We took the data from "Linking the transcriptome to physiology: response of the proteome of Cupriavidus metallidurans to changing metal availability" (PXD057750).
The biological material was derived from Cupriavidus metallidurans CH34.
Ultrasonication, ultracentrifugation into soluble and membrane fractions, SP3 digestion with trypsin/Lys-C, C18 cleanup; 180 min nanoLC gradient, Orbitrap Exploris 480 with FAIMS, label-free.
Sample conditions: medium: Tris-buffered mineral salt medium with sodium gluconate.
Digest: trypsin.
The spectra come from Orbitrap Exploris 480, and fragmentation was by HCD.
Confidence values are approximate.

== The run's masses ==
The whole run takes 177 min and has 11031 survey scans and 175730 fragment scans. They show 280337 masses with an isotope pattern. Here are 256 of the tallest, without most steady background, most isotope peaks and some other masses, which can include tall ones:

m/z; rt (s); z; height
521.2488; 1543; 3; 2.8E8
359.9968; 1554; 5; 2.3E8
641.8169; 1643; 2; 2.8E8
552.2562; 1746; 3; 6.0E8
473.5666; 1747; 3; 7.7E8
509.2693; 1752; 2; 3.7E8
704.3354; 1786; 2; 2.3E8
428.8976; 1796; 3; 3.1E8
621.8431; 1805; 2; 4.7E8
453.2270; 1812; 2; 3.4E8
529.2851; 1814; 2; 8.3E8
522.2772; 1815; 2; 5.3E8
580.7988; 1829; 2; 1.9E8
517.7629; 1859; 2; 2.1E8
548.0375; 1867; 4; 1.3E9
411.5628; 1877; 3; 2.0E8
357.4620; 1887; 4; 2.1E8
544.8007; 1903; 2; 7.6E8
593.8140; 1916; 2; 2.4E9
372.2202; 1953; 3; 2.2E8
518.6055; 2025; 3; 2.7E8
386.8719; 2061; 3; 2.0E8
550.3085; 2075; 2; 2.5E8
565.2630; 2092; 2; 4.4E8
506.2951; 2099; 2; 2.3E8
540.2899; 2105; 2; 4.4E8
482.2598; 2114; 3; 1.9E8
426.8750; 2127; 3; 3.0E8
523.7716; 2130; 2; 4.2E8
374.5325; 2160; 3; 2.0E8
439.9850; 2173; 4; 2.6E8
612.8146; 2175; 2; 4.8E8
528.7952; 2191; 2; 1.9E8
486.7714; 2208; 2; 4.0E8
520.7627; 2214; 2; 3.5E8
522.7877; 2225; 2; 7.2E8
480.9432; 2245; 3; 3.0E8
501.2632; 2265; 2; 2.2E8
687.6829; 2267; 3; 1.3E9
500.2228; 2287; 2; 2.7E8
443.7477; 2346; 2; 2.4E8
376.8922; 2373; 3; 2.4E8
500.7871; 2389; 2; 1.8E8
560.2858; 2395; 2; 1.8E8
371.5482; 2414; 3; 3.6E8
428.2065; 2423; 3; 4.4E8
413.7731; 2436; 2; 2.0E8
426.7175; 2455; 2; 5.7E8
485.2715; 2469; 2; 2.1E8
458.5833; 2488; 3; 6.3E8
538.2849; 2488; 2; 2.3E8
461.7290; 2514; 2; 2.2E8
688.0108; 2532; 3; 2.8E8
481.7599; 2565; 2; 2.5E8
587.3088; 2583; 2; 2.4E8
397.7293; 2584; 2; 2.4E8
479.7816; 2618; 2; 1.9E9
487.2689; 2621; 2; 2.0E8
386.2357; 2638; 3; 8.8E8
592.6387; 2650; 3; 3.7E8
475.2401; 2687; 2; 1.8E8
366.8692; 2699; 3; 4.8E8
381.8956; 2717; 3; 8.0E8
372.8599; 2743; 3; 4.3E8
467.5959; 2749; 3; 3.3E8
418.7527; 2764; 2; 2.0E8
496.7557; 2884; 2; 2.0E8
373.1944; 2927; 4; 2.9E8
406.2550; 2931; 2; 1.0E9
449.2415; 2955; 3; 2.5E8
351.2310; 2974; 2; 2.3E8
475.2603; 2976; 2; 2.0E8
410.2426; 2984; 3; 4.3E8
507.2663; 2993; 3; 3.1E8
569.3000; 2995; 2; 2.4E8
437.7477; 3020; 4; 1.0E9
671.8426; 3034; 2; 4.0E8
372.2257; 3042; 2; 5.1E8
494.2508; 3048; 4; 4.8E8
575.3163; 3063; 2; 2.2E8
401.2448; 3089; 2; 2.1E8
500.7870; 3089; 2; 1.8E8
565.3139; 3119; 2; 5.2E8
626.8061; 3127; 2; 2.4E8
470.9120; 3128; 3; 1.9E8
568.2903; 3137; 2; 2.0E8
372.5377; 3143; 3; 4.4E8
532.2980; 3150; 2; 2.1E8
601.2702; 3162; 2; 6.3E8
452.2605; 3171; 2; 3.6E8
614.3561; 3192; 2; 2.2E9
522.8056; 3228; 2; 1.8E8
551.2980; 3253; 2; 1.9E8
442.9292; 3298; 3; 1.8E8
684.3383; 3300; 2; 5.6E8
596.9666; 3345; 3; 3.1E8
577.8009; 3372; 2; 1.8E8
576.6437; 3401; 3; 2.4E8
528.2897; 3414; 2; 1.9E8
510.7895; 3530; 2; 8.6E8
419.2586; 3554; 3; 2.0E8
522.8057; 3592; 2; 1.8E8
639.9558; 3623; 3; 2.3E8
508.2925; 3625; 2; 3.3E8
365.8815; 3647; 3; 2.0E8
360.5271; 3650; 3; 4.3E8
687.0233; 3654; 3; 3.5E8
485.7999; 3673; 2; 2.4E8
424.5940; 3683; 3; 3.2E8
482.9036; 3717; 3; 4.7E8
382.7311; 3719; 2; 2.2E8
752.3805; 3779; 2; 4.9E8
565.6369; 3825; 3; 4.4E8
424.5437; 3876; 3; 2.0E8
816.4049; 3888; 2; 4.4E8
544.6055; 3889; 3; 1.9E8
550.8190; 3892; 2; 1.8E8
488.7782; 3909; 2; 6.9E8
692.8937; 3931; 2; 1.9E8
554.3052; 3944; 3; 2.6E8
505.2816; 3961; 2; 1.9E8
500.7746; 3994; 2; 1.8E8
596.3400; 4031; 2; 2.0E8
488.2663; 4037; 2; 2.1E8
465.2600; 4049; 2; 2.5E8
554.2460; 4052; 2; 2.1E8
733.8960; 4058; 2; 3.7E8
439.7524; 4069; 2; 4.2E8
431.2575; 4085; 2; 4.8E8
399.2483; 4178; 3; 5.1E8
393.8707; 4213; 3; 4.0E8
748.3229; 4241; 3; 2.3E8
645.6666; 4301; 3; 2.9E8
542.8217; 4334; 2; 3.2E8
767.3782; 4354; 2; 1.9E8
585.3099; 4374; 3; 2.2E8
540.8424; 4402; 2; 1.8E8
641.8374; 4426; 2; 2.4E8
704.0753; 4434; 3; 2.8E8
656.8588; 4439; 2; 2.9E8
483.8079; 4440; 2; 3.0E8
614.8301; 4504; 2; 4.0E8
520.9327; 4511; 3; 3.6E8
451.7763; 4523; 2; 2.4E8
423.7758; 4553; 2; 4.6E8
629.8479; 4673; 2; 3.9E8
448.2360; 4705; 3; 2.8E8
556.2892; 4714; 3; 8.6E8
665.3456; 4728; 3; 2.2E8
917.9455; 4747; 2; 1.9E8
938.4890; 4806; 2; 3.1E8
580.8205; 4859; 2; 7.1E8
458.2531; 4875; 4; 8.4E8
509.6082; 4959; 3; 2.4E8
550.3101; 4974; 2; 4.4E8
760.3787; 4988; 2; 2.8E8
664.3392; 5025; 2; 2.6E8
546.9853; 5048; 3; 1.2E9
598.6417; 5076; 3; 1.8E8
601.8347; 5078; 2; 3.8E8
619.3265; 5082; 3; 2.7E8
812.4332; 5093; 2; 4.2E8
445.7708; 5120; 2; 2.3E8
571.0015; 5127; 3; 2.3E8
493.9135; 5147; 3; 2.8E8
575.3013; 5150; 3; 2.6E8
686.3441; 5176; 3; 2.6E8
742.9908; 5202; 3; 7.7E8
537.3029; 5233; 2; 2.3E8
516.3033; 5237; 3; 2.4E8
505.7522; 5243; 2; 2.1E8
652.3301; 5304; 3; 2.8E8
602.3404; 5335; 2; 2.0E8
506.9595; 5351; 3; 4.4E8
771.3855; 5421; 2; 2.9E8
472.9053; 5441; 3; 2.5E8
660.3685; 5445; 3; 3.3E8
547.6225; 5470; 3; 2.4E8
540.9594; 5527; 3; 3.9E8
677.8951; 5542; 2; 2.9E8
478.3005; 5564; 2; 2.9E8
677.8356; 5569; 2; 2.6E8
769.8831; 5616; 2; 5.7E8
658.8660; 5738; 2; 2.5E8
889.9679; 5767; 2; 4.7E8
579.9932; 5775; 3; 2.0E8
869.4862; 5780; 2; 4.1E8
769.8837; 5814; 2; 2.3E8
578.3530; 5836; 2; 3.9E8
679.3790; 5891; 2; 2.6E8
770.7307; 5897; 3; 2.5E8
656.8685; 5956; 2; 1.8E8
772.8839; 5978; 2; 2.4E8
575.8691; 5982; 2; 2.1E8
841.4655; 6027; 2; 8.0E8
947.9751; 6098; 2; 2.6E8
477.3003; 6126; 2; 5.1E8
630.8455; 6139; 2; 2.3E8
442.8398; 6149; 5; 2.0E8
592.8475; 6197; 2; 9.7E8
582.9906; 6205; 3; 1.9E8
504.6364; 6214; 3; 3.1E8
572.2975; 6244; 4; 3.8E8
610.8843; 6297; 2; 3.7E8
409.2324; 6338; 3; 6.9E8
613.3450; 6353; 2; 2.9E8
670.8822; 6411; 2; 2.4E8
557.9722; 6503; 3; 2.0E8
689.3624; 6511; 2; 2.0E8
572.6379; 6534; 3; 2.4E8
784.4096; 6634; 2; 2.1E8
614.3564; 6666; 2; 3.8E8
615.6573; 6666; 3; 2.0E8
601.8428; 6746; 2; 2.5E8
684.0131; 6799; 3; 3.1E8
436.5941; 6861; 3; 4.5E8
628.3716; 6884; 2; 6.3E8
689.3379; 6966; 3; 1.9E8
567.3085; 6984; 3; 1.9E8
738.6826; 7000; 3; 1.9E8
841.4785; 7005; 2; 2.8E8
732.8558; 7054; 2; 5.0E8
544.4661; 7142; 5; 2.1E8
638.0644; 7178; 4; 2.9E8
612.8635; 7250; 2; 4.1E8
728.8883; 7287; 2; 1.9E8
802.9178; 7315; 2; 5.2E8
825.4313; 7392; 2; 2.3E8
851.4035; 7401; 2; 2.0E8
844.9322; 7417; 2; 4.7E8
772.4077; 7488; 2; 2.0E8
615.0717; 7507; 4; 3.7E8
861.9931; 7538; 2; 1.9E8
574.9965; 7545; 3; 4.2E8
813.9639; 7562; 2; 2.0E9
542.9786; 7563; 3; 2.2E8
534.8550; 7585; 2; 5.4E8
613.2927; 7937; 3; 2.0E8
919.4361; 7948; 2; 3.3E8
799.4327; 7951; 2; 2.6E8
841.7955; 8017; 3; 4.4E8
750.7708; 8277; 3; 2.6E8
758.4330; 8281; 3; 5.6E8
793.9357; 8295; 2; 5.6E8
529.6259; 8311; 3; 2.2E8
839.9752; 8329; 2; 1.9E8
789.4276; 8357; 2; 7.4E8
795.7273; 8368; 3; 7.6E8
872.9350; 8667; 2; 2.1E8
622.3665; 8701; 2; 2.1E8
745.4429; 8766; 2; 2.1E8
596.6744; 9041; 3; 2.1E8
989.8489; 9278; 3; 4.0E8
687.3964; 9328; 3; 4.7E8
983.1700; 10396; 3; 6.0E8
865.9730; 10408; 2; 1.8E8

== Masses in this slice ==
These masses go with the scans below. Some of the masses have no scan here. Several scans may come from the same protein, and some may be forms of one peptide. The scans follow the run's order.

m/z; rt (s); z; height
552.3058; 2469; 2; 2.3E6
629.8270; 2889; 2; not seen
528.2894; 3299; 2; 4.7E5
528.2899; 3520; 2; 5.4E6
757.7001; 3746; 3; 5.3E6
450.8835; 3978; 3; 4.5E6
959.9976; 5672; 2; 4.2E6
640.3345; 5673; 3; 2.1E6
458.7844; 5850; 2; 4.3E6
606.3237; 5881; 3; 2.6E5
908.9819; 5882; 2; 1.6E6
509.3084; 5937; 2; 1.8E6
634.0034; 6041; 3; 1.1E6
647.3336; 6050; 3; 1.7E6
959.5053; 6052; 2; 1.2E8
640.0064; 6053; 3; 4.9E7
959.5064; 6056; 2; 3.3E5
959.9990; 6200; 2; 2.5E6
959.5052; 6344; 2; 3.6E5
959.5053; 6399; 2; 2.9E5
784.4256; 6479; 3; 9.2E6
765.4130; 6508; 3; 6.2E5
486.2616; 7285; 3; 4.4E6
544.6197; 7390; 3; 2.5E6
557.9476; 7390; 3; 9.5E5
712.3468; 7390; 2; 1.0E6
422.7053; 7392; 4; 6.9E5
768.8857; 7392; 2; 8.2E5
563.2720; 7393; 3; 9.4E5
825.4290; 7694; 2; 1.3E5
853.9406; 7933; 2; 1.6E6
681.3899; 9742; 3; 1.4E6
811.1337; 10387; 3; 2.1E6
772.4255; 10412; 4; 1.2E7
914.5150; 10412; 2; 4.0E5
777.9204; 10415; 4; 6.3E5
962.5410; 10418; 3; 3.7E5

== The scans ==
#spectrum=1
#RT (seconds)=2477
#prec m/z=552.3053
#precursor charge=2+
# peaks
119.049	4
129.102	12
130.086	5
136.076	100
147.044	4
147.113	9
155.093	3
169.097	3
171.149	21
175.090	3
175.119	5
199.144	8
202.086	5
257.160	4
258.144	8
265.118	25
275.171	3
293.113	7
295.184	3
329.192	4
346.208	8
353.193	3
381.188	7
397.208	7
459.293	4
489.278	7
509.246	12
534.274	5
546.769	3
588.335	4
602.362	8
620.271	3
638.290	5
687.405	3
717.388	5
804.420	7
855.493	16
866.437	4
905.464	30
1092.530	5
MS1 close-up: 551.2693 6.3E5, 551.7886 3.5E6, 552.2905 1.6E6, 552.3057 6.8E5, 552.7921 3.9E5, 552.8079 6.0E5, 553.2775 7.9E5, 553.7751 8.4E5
Suggested sequence: VVTSDISVAGR (confidence 99%)
Labelled peaks: 905.464 y9, 171.149 a2, 199.144 b2, 602.362 y6, 258.144 int(SVA), 804.420 y8, 489.278 y5, 175.119 y1, 717.388 y7

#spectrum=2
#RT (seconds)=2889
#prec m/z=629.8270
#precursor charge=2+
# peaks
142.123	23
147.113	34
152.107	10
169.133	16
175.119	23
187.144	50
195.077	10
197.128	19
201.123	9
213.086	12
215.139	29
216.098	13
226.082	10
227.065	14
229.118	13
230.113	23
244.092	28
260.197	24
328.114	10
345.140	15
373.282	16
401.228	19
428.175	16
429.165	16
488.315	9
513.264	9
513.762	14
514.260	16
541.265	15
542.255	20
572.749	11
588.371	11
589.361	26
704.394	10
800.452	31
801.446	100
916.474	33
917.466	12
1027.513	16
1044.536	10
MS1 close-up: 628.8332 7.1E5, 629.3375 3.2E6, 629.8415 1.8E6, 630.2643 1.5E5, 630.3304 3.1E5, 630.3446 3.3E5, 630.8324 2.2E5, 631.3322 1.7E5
Suggested sequence: LTQDPDTN[+0.9840]IIK (confidence 98%)
Labelled peaks: 801.446 y7, 187.144 a2, 147.113 y1, 916.474 y8, 215.139 b2, 589.361 y5, 260.197 y2, 542.255 int(PDTN[+0.9840]I), 401.228 y7(2+), 197.128 b2-18, 1027.513 y9-17, 514.260 y9-17(2+), 429.165 int(DPDT), 373.282 y3, 513.762 y9-18(2+), 704.394 y6, 1044.536 y9, 488.315 y4

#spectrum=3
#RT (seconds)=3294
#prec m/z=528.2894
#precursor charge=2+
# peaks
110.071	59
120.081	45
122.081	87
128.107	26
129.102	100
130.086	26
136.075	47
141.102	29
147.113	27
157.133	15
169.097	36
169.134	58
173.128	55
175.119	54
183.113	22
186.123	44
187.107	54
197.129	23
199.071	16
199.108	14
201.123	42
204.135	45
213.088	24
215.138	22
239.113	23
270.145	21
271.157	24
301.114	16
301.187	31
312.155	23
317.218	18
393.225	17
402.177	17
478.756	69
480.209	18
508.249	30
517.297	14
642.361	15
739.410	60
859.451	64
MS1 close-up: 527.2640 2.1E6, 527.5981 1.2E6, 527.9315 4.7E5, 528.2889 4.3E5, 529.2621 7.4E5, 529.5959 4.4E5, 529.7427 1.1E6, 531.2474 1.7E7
Suggested sequence: VPDNLAELGK (confidence 99%)
Labelled peaks: 129.102 y1-18, 478.756 y9(2+), 859.451 y8, 169.134 a2, 187.107 y2-17, 204.135 y2, 186.123 y2-18, 147.113 y1, 130.086 y1-17, 197.129 b2, 312.155 b3, 317.218 y3, 517.297 y5

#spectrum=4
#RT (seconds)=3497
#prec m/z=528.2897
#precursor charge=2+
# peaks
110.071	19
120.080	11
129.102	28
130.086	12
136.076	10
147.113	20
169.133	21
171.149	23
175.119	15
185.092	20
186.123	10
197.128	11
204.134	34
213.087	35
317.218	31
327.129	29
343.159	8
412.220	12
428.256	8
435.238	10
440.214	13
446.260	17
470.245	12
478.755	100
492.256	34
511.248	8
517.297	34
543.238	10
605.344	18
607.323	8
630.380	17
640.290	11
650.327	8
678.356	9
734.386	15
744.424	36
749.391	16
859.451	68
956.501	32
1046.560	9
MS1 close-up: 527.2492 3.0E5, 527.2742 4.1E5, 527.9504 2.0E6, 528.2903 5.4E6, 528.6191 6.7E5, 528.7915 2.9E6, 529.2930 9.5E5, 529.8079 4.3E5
The same precursor as scan 3, but 3 min later. The peaks in common include scan 3's b2, y1, y2, y3, y5, y8 and y9(2+).
Suggested sequence: VPDNLAELGK (confidence 99%)
Labelled peaks: 478.755 y9(2+), 859.451 y8, 744.424 y7, 213.087 int(PD), 204.134 y2, 517.297 y5, 956.501 y9, 317.218 y3, 327.129 int(PDN), 129.102 y1-18, 169.133 a2, 147.113 y1, 185.092 int(PD-28), 630.380 y6, 446.260 y4, 440.214 int(PDNL), 130.086 y1-17, 470.245 y9-17(2+), 640.290 int(PDNLAE), 197.128 b2, 186.123 y2-18, 343.159 int(DNL), 511.248 int(PDNLA)
Likely interfering peptide: VVEAHAAAVELGPYR [z=3] - 175.119 y1, 492.256 y4, 605.344 y5, 607.323 b6, 678.356 b7, 734.386 y6, 749.391 b8, 1046.560 y10

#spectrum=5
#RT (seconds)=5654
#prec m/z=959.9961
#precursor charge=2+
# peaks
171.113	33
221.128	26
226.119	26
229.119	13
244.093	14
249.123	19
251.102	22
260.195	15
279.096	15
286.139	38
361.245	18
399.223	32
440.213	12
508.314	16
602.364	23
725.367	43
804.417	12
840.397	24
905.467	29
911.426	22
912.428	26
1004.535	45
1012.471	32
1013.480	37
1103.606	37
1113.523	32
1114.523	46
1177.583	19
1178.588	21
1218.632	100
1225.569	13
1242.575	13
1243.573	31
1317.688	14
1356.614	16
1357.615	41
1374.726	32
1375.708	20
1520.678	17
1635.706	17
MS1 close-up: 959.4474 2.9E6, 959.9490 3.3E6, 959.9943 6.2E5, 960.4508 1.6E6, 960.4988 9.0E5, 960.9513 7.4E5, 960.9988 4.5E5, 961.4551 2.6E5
Against scan 1, this peptide measures about 815.38 Da heavier. Recurring here: scan 1's y6, y8 and y9.
Suggested sequence: TFAGPAGVN[+0.9840]VVTSDISVAGR (confidence 90%)
Labelled peaks: 1218.632 y12, 1004.535 y10, 1103.606 y11, 1374.726 y14, 905.467 y9, 226.119 int(AGP), 221.128 a2, 602.364 y6, 249.123 b2, 804.417 y8, 440.213 int(PAGVN[+0.9840])

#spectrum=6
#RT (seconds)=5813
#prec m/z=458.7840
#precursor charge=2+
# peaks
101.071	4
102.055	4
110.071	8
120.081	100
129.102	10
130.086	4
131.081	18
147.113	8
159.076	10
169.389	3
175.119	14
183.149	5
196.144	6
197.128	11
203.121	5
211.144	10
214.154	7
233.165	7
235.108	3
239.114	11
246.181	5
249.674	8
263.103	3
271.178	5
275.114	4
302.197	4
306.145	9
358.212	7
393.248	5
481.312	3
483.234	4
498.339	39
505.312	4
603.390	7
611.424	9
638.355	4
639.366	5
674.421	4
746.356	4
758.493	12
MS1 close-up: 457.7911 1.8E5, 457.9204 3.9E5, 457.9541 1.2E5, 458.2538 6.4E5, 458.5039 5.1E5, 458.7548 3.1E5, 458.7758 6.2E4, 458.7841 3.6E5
Suggested sequence: SAFLPIIR (confidence 95%)
Labelled peaks: 120.081 immonium F, 498.339 y4, 131.081 a2, 175.119 y1, 758.493 y6, 211.144 int(LP), 159.076 b2, 306.145 b3, 611.424 y5, 249.674 y4(2+), 358.212 int(FLP), 183.149 int(LP-28), 271.178 y2-17, 481.312 y4-17

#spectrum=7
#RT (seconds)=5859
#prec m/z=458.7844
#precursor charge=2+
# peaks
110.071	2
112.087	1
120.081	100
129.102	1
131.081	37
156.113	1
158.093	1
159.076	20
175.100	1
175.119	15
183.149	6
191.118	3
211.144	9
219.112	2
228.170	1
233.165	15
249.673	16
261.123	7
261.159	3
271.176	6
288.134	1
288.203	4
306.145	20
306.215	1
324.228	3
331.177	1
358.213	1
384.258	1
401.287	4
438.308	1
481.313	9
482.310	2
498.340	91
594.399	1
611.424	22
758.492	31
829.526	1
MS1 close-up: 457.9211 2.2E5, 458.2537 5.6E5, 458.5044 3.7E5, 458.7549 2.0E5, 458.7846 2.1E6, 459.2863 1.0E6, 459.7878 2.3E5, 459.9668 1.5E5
The same precursor as scan 6. Shared peaks include scan 6's b2, b3, y1, y4, y4(2+), y5 and y6.
Suggested sequence: SAFLPIIR (confidence 99%)
Labelled peaks: 120.081 immonium F, 498.340 y4, 131.081 a2, 758.492 y6, 611.424 y5, 306.145 b3, 159.076 b2, 249.673 y4(2+), 175.119 y1, 233.165 int(FL-28), 481.313 y4-17, 211.144 int(LP), 183.149 int(LP-28), 271.176 y2-17, 288.203 y2, 401.287 y3, 261.159 int(FL), 324.228 int(LPI), 191.118 int(AF-28), 219.112 int(AF), 829.526 y7, 158.093 y1-17, 288.134 b3-18, 384.258 y3-17, 594.399 y5-17, 306.215 y5(2+), 358.213 int(FLP), 112.087 immonium R-17

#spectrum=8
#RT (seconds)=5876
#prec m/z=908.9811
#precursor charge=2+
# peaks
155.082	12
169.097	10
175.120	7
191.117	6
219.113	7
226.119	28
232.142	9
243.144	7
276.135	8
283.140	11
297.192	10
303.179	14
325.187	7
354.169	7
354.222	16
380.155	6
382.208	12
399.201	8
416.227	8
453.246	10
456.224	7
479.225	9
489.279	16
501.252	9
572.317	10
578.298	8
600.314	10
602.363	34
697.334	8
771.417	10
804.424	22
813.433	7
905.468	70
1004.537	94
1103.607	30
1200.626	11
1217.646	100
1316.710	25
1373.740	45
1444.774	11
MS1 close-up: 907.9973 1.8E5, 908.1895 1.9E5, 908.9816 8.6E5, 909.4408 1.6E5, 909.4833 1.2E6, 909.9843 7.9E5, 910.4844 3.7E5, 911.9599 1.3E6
Relative to scan 1, the neutral mass is about 713.35 Da heavier. Shared peaks include scan 1's y1, y5, y6, y8 and y9.
Suggested sequence: FAGPAGVNVVTSDISVAGR (confidence 99%)
Labelled peaks: 1217.646 y12, 1004.537 y10, 905.468 y9, 1373.740 y14, 602.363 y6, 1103.607 y11, 226.119 int(AGP), 1316.710 y13, 804.424 y8, 489.279 y5, 303.179 y3, 155.082 int(GP), 1444.774 y15, 1200.626 y12-17, 283.140 int(GPAG), 453.246 y9(2+), 771.417 y16(2+), 169.097 int(PA), 600.314 b7, 572.317 a7, 232.142 y2, 501.252 b6, 276.135 b3, 697.334 b8-17, 219.113 b2, 325.187 int(PAGV), 175.120 y1, 813.433 b9, 191.117 a2

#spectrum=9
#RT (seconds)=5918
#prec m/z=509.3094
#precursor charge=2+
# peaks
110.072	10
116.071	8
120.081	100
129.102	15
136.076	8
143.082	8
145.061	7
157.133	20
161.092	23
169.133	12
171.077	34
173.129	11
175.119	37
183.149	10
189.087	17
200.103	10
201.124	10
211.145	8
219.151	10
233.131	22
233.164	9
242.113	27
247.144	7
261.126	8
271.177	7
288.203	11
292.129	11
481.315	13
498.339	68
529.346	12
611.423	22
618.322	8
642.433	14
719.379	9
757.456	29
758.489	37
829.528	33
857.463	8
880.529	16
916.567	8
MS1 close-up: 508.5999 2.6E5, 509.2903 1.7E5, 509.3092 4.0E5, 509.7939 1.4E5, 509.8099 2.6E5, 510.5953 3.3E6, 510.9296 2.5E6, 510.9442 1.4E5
Compared with scan 7, this peptide measures about 101.05 Da heavier. Recurring here: scan 7's y1, y2, y4, y5, y6 and y7.
Suggested sequence: TSAFLPIIR (confidence 99%)
Labelled peaks: 120.081 immonium F, 498.339 y4, 175.119 y1, 758.489 y6, 171.077 b2-18, 829.528 y7, 242.113 b3-18, 161.092 a2, 611.423 y5, 189.087 b2, 481.315 y4-17, 288.203 y2, 183.149 int(LP-28), 916.567 y8, 211.145 int(LP), 271.177 y2-17

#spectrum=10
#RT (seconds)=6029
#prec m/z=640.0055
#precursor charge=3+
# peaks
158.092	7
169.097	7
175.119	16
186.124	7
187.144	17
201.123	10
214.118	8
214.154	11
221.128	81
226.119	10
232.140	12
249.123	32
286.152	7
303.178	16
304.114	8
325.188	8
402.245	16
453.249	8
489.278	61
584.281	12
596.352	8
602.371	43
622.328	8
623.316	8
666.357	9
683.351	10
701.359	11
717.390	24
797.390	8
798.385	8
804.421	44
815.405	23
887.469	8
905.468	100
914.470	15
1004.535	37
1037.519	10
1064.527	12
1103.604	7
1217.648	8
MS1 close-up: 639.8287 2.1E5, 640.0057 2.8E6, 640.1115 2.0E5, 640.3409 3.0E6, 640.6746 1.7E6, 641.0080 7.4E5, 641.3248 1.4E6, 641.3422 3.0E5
Relative to scan 5, this peptide measures about 0.98 Da lighter. Recurring here: scan 5's b2, y8, y9, y10 and y11. Shifted by that mass: that scan's y12 to 1217.648.
Suggested sequence: TFAGPAGVNVVTSDISVAGR (confidence 99%)
Labelled peaks: 905.468 y9, 221.128 a2, 489.278 y5, 804.421 y8, 1004.535 y10, 249.123 b2, 717.390 y7, 815.405 b9, 175.119 y1, 402.245 y4, 303.178 y3, 914.470 b10, 232.140 y2, 584.281 b7-18, 701.359 b8, 226.119 int(AGP), 683.351 b8-18, 201.123 int(VT), 798.385 b9-17, 1217.648 y12, 304.114 int(TSD), 214.118 int(VN), 325.188 int(PAGV), 797.390 b9-18, 286.152 y3-17, 186.124 int(VN-28), 1103.604 y11, 169.097 int(PA), 158.092 y1-17

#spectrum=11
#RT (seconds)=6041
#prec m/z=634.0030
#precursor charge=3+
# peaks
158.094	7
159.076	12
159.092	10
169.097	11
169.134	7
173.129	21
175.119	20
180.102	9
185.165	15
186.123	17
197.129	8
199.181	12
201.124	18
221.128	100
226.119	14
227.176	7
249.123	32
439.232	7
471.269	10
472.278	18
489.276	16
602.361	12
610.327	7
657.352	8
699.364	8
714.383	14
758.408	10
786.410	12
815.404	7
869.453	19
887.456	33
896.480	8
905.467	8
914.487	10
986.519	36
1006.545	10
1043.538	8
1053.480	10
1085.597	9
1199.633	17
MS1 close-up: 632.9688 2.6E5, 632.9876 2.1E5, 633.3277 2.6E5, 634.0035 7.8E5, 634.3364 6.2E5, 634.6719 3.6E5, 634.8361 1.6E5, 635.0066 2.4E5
Suggested sequence: unidentified

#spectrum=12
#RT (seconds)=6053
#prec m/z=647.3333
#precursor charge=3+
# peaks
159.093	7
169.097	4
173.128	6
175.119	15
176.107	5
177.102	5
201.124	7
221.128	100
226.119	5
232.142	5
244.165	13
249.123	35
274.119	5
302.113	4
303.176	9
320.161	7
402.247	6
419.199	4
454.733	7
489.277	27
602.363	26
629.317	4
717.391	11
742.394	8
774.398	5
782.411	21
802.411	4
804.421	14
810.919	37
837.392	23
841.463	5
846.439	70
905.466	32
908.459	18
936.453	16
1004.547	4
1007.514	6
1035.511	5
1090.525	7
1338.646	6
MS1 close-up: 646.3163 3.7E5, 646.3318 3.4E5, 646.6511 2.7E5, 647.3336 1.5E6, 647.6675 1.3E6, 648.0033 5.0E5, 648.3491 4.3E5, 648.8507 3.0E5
Suggested sequence: no reliable match

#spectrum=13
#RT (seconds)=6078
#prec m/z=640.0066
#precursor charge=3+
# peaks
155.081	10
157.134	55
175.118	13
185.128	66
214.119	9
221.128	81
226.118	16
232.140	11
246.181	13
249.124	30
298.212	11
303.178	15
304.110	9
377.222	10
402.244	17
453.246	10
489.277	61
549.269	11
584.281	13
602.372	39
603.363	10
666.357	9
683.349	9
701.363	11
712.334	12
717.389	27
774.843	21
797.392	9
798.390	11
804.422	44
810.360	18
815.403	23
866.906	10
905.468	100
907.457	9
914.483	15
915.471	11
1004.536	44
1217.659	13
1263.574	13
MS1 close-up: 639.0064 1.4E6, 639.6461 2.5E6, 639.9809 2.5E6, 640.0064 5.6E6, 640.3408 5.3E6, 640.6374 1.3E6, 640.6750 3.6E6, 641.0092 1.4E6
Same precursor as scan 10. Recurring here: scan 10's y3, y4, y5, y7, y8, y9, y10 and y12.
Suggested sequence: TFAGPAGVNVVTSDISVAGR (confidence 99%)
Labelled peaks: 905.468 y9, 221.128 a2, 489.277 y5, 1004.536 y10, 804.422 y8, 249.124 b2, 717.389 y7, 815.403 b9, 402.244 y4, 226.118 int(AGP), 303.178 y3, 914.483 b10, 1217.659 y12, 584.281 b7-18, 175.118 y1, 701.363 b8, 232.140 y2, 155.081 int(GP), 797.392 b9-18, 683.349 b8-18, 214.119 int(VN)

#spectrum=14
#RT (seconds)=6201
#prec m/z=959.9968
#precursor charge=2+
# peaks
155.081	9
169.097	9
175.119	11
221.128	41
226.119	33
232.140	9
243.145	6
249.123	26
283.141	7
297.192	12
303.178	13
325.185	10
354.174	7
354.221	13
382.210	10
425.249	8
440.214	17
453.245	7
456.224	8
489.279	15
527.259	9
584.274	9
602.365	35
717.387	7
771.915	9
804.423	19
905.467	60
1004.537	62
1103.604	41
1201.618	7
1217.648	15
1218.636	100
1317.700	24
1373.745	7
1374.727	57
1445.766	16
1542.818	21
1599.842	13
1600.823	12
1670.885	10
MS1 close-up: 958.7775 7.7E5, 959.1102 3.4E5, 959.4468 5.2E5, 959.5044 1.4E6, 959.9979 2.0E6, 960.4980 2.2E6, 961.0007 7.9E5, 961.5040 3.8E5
The same precursor as scan 5, but 9 min later. Recurring here: that scan's b2, y6, y8, y9, y10, y11, y12 and y14.
Suggested sequence: TFAGPAGVN[+0.9840]VVTSDISVAGR (confidence 99%)
Labelled peaks: 1218.636 y12, 1004.537 y10, 905.467 y9, 1374.727 y14, 221.128 a2, 1103.604 y11, 602.365 y6, 226.119 int(AGP), 249.123 b2, 1317.700 y13, 1542.818 y16, 804.423 y8, 440.214 int(PAGVN[+0.9840]), 1445.766 y15, 489.279 y5, 1599.842 y17, 303.178 y3, 175.119 y1, 1670.885 y18, 232.140 y2, 169.097 int(PA), 771.915 y16(2+), 527.259 b6-18, 155.081 int(GP), 584.274 b7-18, 456.224 b5-18, 283.141 int(GPAG), 717.387 y7, 1201.618 y12-17

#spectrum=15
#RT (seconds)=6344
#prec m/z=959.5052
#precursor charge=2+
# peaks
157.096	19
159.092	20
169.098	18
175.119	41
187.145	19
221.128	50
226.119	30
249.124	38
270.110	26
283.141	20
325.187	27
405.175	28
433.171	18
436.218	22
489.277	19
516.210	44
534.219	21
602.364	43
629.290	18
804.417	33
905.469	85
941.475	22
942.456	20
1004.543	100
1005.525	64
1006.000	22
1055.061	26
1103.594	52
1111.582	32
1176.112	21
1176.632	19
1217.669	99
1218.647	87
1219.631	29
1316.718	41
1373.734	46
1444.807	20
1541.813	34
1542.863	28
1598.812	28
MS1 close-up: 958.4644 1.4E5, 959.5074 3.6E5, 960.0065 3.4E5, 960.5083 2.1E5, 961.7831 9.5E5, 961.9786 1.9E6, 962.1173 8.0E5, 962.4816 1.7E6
The same neutral mass as scan 10, at another charge, but 5 min later. Shared peaks include scan 10's b2, y1, y5, y8, y9, y10, y11 and y12.
Suggested sequence: TFAGPAGVNVVTSDISVAGR (confidence 99%)
Labelled peaks: 1004.543 y10, 1217.669 y12, 905.469 y9, 1103.594 y11, 221.128 a2, 1373.734 y14, 602.364 y6, 175.119 y1, 1316.718 y13, 249.124 b2, 1541.813 y16, 804.417 y8, 226.119 int(AGP), 1598.812 b17-17, 325.187 int(PAGV), 283.141 int(GPAG), 157.096 int(GV), 489.277 y5, 169.098 int(PA)

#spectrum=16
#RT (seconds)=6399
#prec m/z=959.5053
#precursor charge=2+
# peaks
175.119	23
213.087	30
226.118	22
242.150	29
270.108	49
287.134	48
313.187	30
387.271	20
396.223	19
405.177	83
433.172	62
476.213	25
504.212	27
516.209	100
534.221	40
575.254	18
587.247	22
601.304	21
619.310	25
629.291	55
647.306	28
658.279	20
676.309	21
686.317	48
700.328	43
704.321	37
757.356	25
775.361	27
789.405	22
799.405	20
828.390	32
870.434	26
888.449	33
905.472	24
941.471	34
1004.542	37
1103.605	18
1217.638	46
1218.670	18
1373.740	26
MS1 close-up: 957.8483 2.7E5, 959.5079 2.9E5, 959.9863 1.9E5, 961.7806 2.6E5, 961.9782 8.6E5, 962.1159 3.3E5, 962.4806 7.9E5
Same precursor as scan 15. Shared peaks include scan 15's y1, y9, y10, y11 and y14.
Suggested sequence: TFAGPAGVNVVTSDISVAGR (confidence 90%)
Labelled peaks: 1217.638 y12, 1004.542 y10, 888.449 y9-17, 1373.740 y14, 905.472 y9, 175.119 y1, 1103.605 y11

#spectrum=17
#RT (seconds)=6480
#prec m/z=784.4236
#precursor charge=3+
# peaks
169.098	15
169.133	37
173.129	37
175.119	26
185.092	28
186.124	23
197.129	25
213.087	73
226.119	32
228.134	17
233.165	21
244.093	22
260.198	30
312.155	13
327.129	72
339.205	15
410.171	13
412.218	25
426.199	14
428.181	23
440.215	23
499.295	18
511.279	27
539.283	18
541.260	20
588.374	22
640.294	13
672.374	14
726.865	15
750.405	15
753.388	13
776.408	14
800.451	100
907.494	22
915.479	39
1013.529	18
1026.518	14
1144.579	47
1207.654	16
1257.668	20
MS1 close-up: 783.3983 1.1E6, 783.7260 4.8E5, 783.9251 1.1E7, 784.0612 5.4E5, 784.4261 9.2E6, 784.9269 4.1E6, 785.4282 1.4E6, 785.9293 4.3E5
Suggested sequence: VPDNLAELGK[+57.0215]LTQDPDTNIIK (confidence 70%)
Labelled peaks: 800.451 y7, 213.087 int(PD), 327.129 int(PDN), 1144.579 y10, 915.479 y8, 169.133 a2, 260.198 y2, 185.092 int(PD-28), 197.129 b2, 440.215 int(PDNL), 428.181 int(PDTN), 588.374 y5, 244.093 int(QD), 1257.668 y11, 541.260 int(PDTNI), 539.283 b5, 228.134 int(NL), 1207.654 b11, 750.405 y13(2+), 776.408 b14(2+), 1026.518 y9-17, 426.199 b4, 640.294 int(PDNLAE), 312.155 b3

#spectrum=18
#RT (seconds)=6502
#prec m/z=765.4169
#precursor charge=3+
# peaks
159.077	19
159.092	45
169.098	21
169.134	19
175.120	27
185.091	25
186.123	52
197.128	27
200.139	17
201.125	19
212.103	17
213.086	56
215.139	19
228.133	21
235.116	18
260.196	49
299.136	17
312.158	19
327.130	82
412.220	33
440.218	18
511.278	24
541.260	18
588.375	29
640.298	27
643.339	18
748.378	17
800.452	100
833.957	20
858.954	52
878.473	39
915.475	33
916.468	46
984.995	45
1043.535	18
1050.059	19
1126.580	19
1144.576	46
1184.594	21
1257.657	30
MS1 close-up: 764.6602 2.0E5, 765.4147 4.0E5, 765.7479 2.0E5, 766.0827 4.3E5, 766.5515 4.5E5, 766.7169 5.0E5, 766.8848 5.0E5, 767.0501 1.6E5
Suggested sequence: VPDNLAELGKLTQDPDTNIIK (confidence 90%)
Labelled peaks: 800.452 y7, 327.130 int(PDN), 260.196 y2, 1144.576 y10, 878.473 y16(2+), 915.475 y8, 1257.657 y11, 588.375 y5, 197.128 b2, 833.957 y15-18(2+), 1126.580 y10-18, 312.158 b3, 169.134 a2, 1043.535 y9, 541.260 int(PDTNI)

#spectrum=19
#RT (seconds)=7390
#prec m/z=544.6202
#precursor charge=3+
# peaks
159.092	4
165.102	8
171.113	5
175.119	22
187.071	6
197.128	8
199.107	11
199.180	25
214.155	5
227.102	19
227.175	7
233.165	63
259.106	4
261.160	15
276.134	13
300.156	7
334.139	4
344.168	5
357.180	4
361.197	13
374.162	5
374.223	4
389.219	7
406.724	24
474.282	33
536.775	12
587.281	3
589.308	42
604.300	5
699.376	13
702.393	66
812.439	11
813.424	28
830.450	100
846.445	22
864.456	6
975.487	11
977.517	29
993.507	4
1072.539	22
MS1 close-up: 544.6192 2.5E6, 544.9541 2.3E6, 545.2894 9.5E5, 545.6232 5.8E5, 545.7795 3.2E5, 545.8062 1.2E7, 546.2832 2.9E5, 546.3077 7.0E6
Suggested sequence: no confident match

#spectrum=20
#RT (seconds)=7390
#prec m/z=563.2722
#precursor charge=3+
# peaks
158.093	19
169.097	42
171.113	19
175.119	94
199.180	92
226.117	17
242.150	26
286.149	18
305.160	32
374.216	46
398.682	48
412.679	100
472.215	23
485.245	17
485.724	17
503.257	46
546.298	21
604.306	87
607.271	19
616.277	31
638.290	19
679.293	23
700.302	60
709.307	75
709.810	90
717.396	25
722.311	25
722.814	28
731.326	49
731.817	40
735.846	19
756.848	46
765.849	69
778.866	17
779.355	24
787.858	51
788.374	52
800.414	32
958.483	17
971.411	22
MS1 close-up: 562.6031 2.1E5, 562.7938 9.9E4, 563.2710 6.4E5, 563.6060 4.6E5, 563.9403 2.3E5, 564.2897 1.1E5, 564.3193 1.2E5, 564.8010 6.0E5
Suggested sequence: ILGEFPEFLTEAQR plus a calcium ion in place of two protons (+37.947 Da), site not determined (confidence 90%)
Labelled peaks: 175.119 y1, 199.180 a2, 604.306 y5, 787.858 y13(2+), 731.326 y12(2+), 374.216 y3, 503.257 y4, 722.814 y12-17(2+), 717.396 y6, 722.311 y12-18(2+), 779.355 y13-17(2+), 971.411 b8, 158.093 y1-17, 171.113 int(LG), 638.290 y10(2+), 286.149 y2-17, 485.245 y4-18, 778.866 y13-18(2+)

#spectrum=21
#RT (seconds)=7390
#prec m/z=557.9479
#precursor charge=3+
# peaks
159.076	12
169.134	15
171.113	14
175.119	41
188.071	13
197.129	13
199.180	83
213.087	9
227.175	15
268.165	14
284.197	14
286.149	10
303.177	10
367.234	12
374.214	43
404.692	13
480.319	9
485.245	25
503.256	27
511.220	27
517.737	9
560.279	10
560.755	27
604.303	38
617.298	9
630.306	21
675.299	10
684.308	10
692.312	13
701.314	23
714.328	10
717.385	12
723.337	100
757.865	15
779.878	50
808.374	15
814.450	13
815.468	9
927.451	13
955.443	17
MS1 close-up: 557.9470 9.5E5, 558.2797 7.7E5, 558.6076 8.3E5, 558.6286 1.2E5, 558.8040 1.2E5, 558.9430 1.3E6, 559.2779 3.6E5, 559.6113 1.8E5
Compared with scan 20, the neutral mass is about 15.97 Da lighter. Recurring here: that scan's y1, y3, y4, y5 and y6. Moved by the same mass, divided by the ion's charge: that scan's b8 to 955.443, y10(2+) to 630.306, y12(2+) to 723.337, y13(2+) to 779.878.
Suggested sequence: ILGEFPEFLTEAQR with a sodium ion in place of a proton (+21.982 Da); the site is not settled (confidence 90%)
Labelled peaks: 723.337 y12(2+), 199.180 a2, 779.878 y13(2+), 374.214 y3, 175.119 y1, 604.303 y5, 503.256 y4, 485.245 y4-18, 630.306 y10(2+), 955.443 b8, 227.175 b2, 284.197 b3, 171.113 int(LG), 927.451 a8, 717.385 y6, 303.177 y2, 286.149 y2-17, 714.328 y12-18(2+)

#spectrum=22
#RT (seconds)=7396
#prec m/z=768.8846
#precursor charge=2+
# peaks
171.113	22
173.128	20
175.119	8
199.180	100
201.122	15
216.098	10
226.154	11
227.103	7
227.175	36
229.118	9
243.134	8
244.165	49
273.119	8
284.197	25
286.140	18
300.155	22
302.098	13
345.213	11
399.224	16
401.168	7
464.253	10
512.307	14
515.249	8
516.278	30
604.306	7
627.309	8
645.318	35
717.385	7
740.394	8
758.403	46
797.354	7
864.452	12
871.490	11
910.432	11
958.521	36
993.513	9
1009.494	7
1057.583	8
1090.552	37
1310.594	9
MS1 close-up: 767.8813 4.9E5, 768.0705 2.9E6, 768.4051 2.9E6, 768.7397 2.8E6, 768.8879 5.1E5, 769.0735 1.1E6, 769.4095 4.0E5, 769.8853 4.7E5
Against scan 21, this peptide measures about 135.07 Da lighter. Shared peaks include scan 21's y1, y5 and y6.
Suggested sequence: LGEFPEFLTEAQR (confidence 99%)
Labelled peaks: 1090.552 y9, 171.113 b2, 300.155 b3, 864.452 y7, 175.119 y1, 604.306 y5, 717.385 y6

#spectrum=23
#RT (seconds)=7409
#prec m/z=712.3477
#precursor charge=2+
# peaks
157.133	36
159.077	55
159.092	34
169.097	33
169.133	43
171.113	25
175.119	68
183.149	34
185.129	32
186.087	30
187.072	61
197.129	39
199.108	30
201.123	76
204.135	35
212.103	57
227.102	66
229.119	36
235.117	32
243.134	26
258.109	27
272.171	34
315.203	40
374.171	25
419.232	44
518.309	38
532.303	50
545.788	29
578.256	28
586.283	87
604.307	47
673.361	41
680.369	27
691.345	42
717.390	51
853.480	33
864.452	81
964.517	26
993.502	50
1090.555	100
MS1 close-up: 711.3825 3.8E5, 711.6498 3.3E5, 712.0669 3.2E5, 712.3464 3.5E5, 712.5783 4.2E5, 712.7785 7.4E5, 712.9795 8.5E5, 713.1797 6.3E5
Compared with scan 22, this peptide measures about 113.07 Da lighter. Shared peaks include scan 22's y1, y5, y6, y7 and y9.
Suggested sequence: GEFPEFLTEAQR (confidence 99%)
Labelled peaks: 1090.555 y9, 864.452 y7, 175.119 y1, 187.072 b2, 159.077 a2, 717.390 y6, 993.502 y8, 604.307 y5, 374.171 int(EFP)

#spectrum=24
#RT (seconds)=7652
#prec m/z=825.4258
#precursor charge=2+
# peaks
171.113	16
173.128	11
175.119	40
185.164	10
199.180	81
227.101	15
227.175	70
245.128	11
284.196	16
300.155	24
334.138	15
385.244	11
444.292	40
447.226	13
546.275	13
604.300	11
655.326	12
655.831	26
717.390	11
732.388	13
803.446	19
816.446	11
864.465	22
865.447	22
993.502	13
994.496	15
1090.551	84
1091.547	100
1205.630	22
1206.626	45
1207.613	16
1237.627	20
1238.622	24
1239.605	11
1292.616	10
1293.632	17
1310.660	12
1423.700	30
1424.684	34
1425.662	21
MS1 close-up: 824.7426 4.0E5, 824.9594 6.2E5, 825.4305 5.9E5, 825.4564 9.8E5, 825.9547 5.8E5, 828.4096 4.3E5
Against scan 21, this peptide measures about 21.98 Da lighter. The peaks in common include that scan's b2, b3, y1, y5 and y6.
Suggested sequence: ILGEFPEFLTEAQR (confidence 90%)
Labelled peaks: 1091.547 y9+i, 1090.551 y9, 199.180 a2, 227.175 b2, 175.119 y1, 1423.700 y12, 300.155 int(LGE), 1238.622 y10+i, 864.465 y7, 1237.627 y10, 284.196 b3, 334.138 int(GEF), 447.226 int(LGEF), 993.502 y8, 604.300 y5, 717.390 y6

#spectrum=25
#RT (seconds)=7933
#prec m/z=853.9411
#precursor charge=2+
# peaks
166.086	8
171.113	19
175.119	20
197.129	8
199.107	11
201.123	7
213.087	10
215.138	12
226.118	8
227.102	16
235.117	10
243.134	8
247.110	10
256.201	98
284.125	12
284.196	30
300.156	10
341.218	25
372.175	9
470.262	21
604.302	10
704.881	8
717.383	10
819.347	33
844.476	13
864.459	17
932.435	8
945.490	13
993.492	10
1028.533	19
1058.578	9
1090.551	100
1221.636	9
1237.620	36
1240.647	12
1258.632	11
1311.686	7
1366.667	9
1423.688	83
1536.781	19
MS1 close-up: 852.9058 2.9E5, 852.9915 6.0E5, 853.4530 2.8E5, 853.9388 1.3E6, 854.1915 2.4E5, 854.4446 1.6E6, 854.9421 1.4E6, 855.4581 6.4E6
Against scan 24, this peptide measures about 57.03 Da heavier. The peaks in common include that scan's y1, y5, y6, y7, y8, y9, y10 and y12. Moved by the same mass: that scan's b3 to 341.218.
Suggested sequence: [+57.0215]-ILGEFPEFLTEAQR (confidence 85%)
Labelled peaks: 1090.551 y9, 256.201 a2, 1423.688 y12, 1237.620 y10, 284.196 b2, 341.218 b3, 470.262 b4, 175.119 y1, 171.113 b1, 1536.781 y13, 864.459 y7, 227.102 int(PE), 215.138 int(LT), 199.107 int(PE-28), 300.156 int(LGE), 717.383 y6, 993.492 y8, 604.302 y5, 1366.667 y11, 197.129 int(LT-18)

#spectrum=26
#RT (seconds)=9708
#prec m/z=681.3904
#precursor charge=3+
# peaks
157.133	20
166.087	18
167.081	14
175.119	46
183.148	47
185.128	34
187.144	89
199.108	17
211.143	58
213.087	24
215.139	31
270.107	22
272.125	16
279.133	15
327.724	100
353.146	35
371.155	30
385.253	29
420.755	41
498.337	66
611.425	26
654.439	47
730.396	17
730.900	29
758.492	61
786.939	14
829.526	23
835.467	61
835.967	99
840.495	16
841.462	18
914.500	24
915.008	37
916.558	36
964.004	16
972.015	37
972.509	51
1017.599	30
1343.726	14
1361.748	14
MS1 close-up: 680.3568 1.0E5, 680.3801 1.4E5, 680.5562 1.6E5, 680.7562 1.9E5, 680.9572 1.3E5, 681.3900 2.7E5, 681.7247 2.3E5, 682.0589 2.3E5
Against scan 9, this peptide measures about 1024.55 Da heavier. The peaks in common include that scan's y1, y4, y5, y6, y7 and y8.
Suggested sequence: TLTDEAPLLATSAFLPIIR (confidence 90%)
Labelled peaks: 187.144 a2, 498.337 y4, 758.492 y6, 175.119 y1, 915.008 y17(2+)+i, 916.558 y8, 215.139 b2, 1017.599 y9, 611.425 y5, 914.500 y17(2+), 829.526 y7

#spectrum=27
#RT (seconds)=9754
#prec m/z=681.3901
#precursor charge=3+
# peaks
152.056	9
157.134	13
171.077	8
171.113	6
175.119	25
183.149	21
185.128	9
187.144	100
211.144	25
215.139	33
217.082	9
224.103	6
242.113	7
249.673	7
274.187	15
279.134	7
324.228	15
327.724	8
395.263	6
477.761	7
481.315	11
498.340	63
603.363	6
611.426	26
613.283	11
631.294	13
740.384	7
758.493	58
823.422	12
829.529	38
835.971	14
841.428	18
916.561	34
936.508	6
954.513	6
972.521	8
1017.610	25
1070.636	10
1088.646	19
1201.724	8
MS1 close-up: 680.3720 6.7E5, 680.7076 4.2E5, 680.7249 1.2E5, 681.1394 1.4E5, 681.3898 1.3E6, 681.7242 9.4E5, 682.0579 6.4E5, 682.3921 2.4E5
Same precursor as scan 26. Recurring here: that scan's b2, y1, y4, y5, y6, y7, y8 and y9.
Suggested sequence: TLTDEAPLLATSAFLPIIR (confidence 99%)
Labelled peaks: 187.144 a2, 498.340 y4, 758.493 y6, 829.529 y7, 916.561 y8, 215.139 b2, 611.426 y5, 1017.610 y9, 211.144 int(PL), 175.119 y1, 183.149 int(PL-28), 1088.646 y10, 841.428 b8, 324.228 int(PLL), 631.294 b6, 157.134 int(LA-28), 823.422 b8-18, 481.315 y4-17, 613.283 b6-18, 1070.636 y10-18, 217.082 int(TD), 185.128 int(LA), 1201.724 y11, 249.673 y4(2+), 936.508 b9-18, 395.263 int(APLL), 954.513 b9

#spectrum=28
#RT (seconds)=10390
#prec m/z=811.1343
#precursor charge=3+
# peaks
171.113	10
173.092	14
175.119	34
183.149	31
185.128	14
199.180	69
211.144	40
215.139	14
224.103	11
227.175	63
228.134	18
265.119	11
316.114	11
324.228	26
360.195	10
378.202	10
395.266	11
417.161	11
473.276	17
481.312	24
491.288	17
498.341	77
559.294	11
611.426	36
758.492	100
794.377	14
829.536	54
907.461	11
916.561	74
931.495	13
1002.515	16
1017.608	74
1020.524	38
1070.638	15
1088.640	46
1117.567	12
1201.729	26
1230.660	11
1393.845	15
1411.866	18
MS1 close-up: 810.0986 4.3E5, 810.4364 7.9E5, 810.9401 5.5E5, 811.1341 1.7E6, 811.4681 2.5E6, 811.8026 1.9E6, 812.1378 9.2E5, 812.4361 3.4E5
Relative to scan 26, this peptide measures about 389.23 Da heavier. Shared peaks include that scan's y1, y4, y5, y6, y7, y8 and y9.
Suggested sequence: IIYTLTDEAPLLATSAFLPIIR (confidence 99%)
Labelled peaks: 758.492 y6, 498.341 y4, 1017.608 y9, 916.561 y8, 199.180 a2, 227.175 b2, 829.536 y7, 1088.640 y10, 211.144 int(PL), 1020.524 b9, 611.426 y5, 175.119 y1, 183.149 int(PL-28), 324.228 int(PLL), 1201.729 y11, 481.312 y4-17, 1411.866 y13, 473.276 b4-18, 491.288 b4, 1002.515 b9-18, 1070.638 y10-18, 1393.845 y13-18, 185.128 int(LA), 173.092 int(AT), 215.139 int(TL), 1117.567 b10, 316.114 int(DEA), 395.266 int(APLL), 417.161 int(TDEA), 1230.660 b11, 265.119 int(YT), 378.202 int(IYT)

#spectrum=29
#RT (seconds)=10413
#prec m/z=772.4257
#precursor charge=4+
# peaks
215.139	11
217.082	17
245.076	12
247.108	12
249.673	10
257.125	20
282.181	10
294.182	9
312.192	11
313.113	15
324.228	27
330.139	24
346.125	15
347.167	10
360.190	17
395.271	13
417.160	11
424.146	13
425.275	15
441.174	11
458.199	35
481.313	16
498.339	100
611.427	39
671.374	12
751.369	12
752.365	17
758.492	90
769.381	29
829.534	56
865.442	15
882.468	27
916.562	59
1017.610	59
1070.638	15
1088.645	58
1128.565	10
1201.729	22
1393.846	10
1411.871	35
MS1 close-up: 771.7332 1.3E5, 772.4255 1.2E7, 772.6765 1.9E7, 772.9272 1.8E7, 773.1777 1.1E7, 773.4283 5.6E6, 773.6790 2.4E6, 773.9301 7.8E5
Against scan 28, this peptide measures about 655.29 Da heavier. The peaks in common include that scan's y5, y6, y7, y8, y9, y10, y11 and y13. Shifted by that mass: that scan's b2 to 882.468 (b8 here).
Suggested sequence: SNQQPTIIYTLTDEAPLLATSAFLPIIR (confidence 90%)
Labelled peaks: 498.339 y4, 758.492 y6, 1017.610 y9, 916.562 y8, 1088.645 y10, 829.534 y7, 611.427 y5, 1411.871 y13, 458.199 b4, 769.381 b7, 882.468 b8, 324.228 int(PLL), 330.139 b3, 1201.729 y11, 257.125 int(QQ), 217.082 int(TD), 481.313 y4-17, 1070.638 y10-18, 346.125 int(TDE), 313.113 b3-17, 865.442 b8-17, 425.275 int(PTII), 245.076 int(DE), 751.369 b7-18, 312.192 int(PTI), 441.174 b4-17, 215.139 int(TI), 417.160 int(TDEA), 282.181 int(APL), 1393.846 y13-18, 1128.565 b10-18, 249.673 y4(2+), 294.182 int(PTI-18)

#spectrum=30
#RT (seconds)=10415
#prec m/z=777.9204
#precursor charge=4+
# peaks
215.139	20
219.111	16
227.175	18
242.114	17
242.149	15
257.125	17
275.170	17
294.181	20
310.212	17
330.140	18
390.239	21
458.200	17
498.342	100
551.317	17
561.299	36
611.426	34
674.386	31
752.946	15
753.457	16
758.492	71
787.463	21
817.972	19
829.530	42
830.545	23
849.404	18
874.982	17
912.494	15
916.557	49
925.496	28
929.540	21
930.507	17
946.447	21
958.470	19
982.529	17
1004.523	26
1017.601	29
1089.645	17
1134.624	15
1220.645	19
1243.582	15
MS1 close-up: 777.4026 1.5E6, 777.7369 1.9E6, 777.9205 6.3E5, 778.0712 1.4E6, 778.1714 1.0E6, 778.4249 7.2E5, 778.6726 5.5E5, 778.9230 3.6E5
Suggested sequence: SNQQPTIIYTLTDEAPLLATSAFLPIIR plus a sodium ion in place of a proton (+21.982 Da), site not determined (confidence 40%)
Labelled peaks: 498.342 y4, 758.492 y6, 916.557 y8, 829.530 y7, 611.426 y5, 1017.601 y9, 925.496 y17(2+), 390.239 int(IIY), 215.139 int(TI), 227.175 int(II), 330.140 b3, 874.982 y16(2+), 458.200 b4, 257.125 int(QQ), 219.111 int(AF)

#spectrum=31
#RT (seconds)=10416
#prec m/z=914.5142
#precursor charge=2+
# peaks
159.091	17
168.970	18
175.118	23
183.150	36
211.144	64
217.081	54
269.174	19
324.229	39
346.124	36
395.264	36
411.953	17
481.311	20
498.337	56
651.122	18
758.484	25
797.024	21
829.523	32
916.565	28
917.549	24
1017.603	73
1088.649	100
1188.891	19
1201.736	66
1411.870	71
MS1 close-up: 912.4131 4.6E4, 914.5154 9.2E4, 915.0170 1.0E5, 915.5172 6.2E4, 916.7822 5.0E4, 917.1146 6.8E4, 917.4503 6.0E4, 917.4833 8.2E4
Relative to scan 27, this peptide measures about 214.13 Da lighter. The peaks in common include scan 27's y1, y4, y6, y7, y8, y9, y10 and y11.
Suggested sequence: TDEAPLLATSAFLPIIR (confidence 99%)
Labelled peaks: 1088.649 y10, 1017.603 y9, 1411.870 y13, 1201.736 y11, 211.144 int(PL), 498.337 y4, 217.081 b2, 324.229 int(PLL), 346.124 b3, 395.264 int(APLL), 183.150 int(PL-28), 829.523 y7, 916.565 y8, 758.484 y6, 175.118 y1, 481.311 y4-17

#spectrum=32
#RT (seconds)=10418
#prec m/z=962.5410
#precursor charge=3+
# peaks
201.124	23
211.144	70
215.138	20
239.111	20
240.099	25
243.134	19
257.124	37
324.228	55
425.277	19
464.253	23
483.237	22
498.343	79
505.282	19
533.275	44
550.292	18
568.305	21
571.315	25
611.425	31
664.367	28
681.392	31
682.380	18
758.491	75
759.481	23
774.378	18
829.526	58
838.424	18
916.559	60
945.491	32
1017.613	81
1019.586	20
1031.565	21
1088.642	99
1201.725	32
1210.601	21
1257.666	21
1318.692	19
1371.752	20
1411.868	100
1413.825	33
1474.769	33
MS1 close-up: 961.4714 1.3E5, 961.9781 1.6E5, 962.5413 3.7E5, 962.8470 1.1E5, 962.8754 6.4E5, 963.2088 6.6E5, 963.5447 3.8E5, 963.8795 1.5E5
Compared with scan 29, the neutral mass is about 201.07 Da lighter. Recurring here: scan 29's y5, y6, y7, y8, y9, y10, y11 and y13. Moved by the same mass: that scan's b4 to 257.124 (b2 here), b7 to 568.305 (b5 here), b8 to 681.392 (b6 here).
Suggested sequence: QQPTIIYTLTDEAPLLATSAFLPIIR (confidence 99%)
Labelled peaks: 1411.868 y13, 1088.642 y10, 1017.613 y9, 498.343 y4, 758.491 y6, 211.144 int(PL), 916.559 y8, 829.526 y7, 324.228 int(PLL), 257.124 b2, 1201.725 y11, 945.491 b8, 611.425 y5, 681.392 b6, 664.367 b6-17, 240.099 b2-17, 568.305 b5, 239.111 b2-18, 215.138 int(TI), 425.277 int(PTII), 550.292 b5-18

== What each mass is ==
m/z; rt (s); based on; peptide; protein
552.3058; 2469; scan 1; VVTSDISVAGR; icdA
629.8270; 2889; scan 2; LTQDPDTN[+0.9840]IIK; icdA
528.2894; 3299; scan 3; VPDNLAELGK; icdA
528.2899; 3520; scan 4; VPDNLAELGK; icdA
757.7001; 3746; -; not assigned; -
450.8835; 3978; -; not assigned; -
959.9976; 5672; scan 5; TFAGPAGVN[+0.9840]VVTSDISVAGR; icdA
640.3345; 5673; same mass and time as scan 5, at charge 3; TFAGPAGVN[+0.9840]VVTSDISVAGR; icdA
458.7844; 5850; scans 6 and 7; SAFLPIIR; icdA
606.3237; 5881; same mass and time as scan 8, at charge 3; FAGPAGVNVVTSDISVAGR; icdA
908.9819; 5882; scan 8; FAGPAGVNVVTSDISVAGR; icdA
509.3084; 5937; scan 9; TSAFLPIIR; icdA
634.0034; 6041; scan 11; not assigned; -
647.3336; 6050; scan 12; not assigned; -
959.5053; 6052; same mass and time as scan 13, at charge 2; TFAGPAGVNVVTSDISVAGR; icdA
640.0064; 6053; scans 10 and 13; TFAGPAGVNVVTSDISVAGR; icdA
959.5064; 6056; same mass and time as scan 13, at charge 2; TFAGPAGVNVVTSDISVAGR; icdA
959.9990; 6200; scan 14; TFAGPAGVN[+0.9840]VVTSDISVAGR; icdA
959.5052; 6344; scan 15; TFAGPAGVNVVTSDISVAGR; icdA
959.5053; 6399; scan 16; TFAGPAGVNVVTSDISVAGR; icdA
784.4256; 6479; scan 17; VPDNLAELGK[+57.0215]LTQDPDTNIIK (uncertain); icdA, if the peptide is right
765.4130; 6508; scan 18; VPDNLAELGKLTQDPDTNIIK; icdA
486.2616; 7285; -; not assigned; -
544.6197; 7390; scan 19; not assigned; -
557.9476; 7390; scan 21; ILGEFPEFLTEAQR and a sodium ion in place of a proton (+21.982 Da), position not fixed by the fragments; icdA
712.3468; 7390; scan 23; GEFPEFLTEAQR; icdA
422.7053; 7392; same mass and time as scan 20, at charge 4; ILGEFPEFLTEAQR + a calcium ion in place of two protons (+37.947 Da) (site open); icdA
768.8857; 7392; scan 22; LGEFPEFLTEAQR; icdA
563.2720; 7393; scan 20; ILGEFPEFLTEAQR and a calcium ion in place of two protons (+37.947 Da), position not fixed by the fragments; icdA
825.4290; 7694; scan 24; ILGEFPEFLTEAQR; icdA
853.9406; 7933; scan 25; [+57.0215]-ILGEFPEFLTEAQR; icdA
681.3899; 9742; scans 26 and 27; TLTDEAPLLATSAFLPIIR; icdA
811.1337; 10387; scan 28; IIYTLTDEAPLLATSAFLPIIR; icdA
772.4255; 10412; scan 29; SNQQPTIIYTLTDEAPLLATSAFLPIIR; icdA
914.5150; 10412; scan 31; TDEAPLLATSAFLPIIR; icdA
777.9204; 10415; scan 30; SNQQPTIIYTLTDEAPLLATSAFLPIIR + a sodium ion in place of a proton (+21.982 Da) (site open) (only a guess); icdA, if the peptide is right
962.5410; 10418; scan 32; QQPTIIYTLTDEAPLLATSAFLPIIR; icdA

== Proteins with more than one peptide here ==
- Scans 1, 2, 3, 4, 5, 6, 7, 8, 9, 10, 13, 14, 15, 16, 18, 20, 21, 22, 23, 24, 25, 26, 27, 28, 29, 31 and 32: 16 peptides of Isocitrate dehydrogenase [NADP] (icdA, Q1LGX5). These scans cover residues 2-84 of its 747 residues. Scans 17 and 30 may belong here too.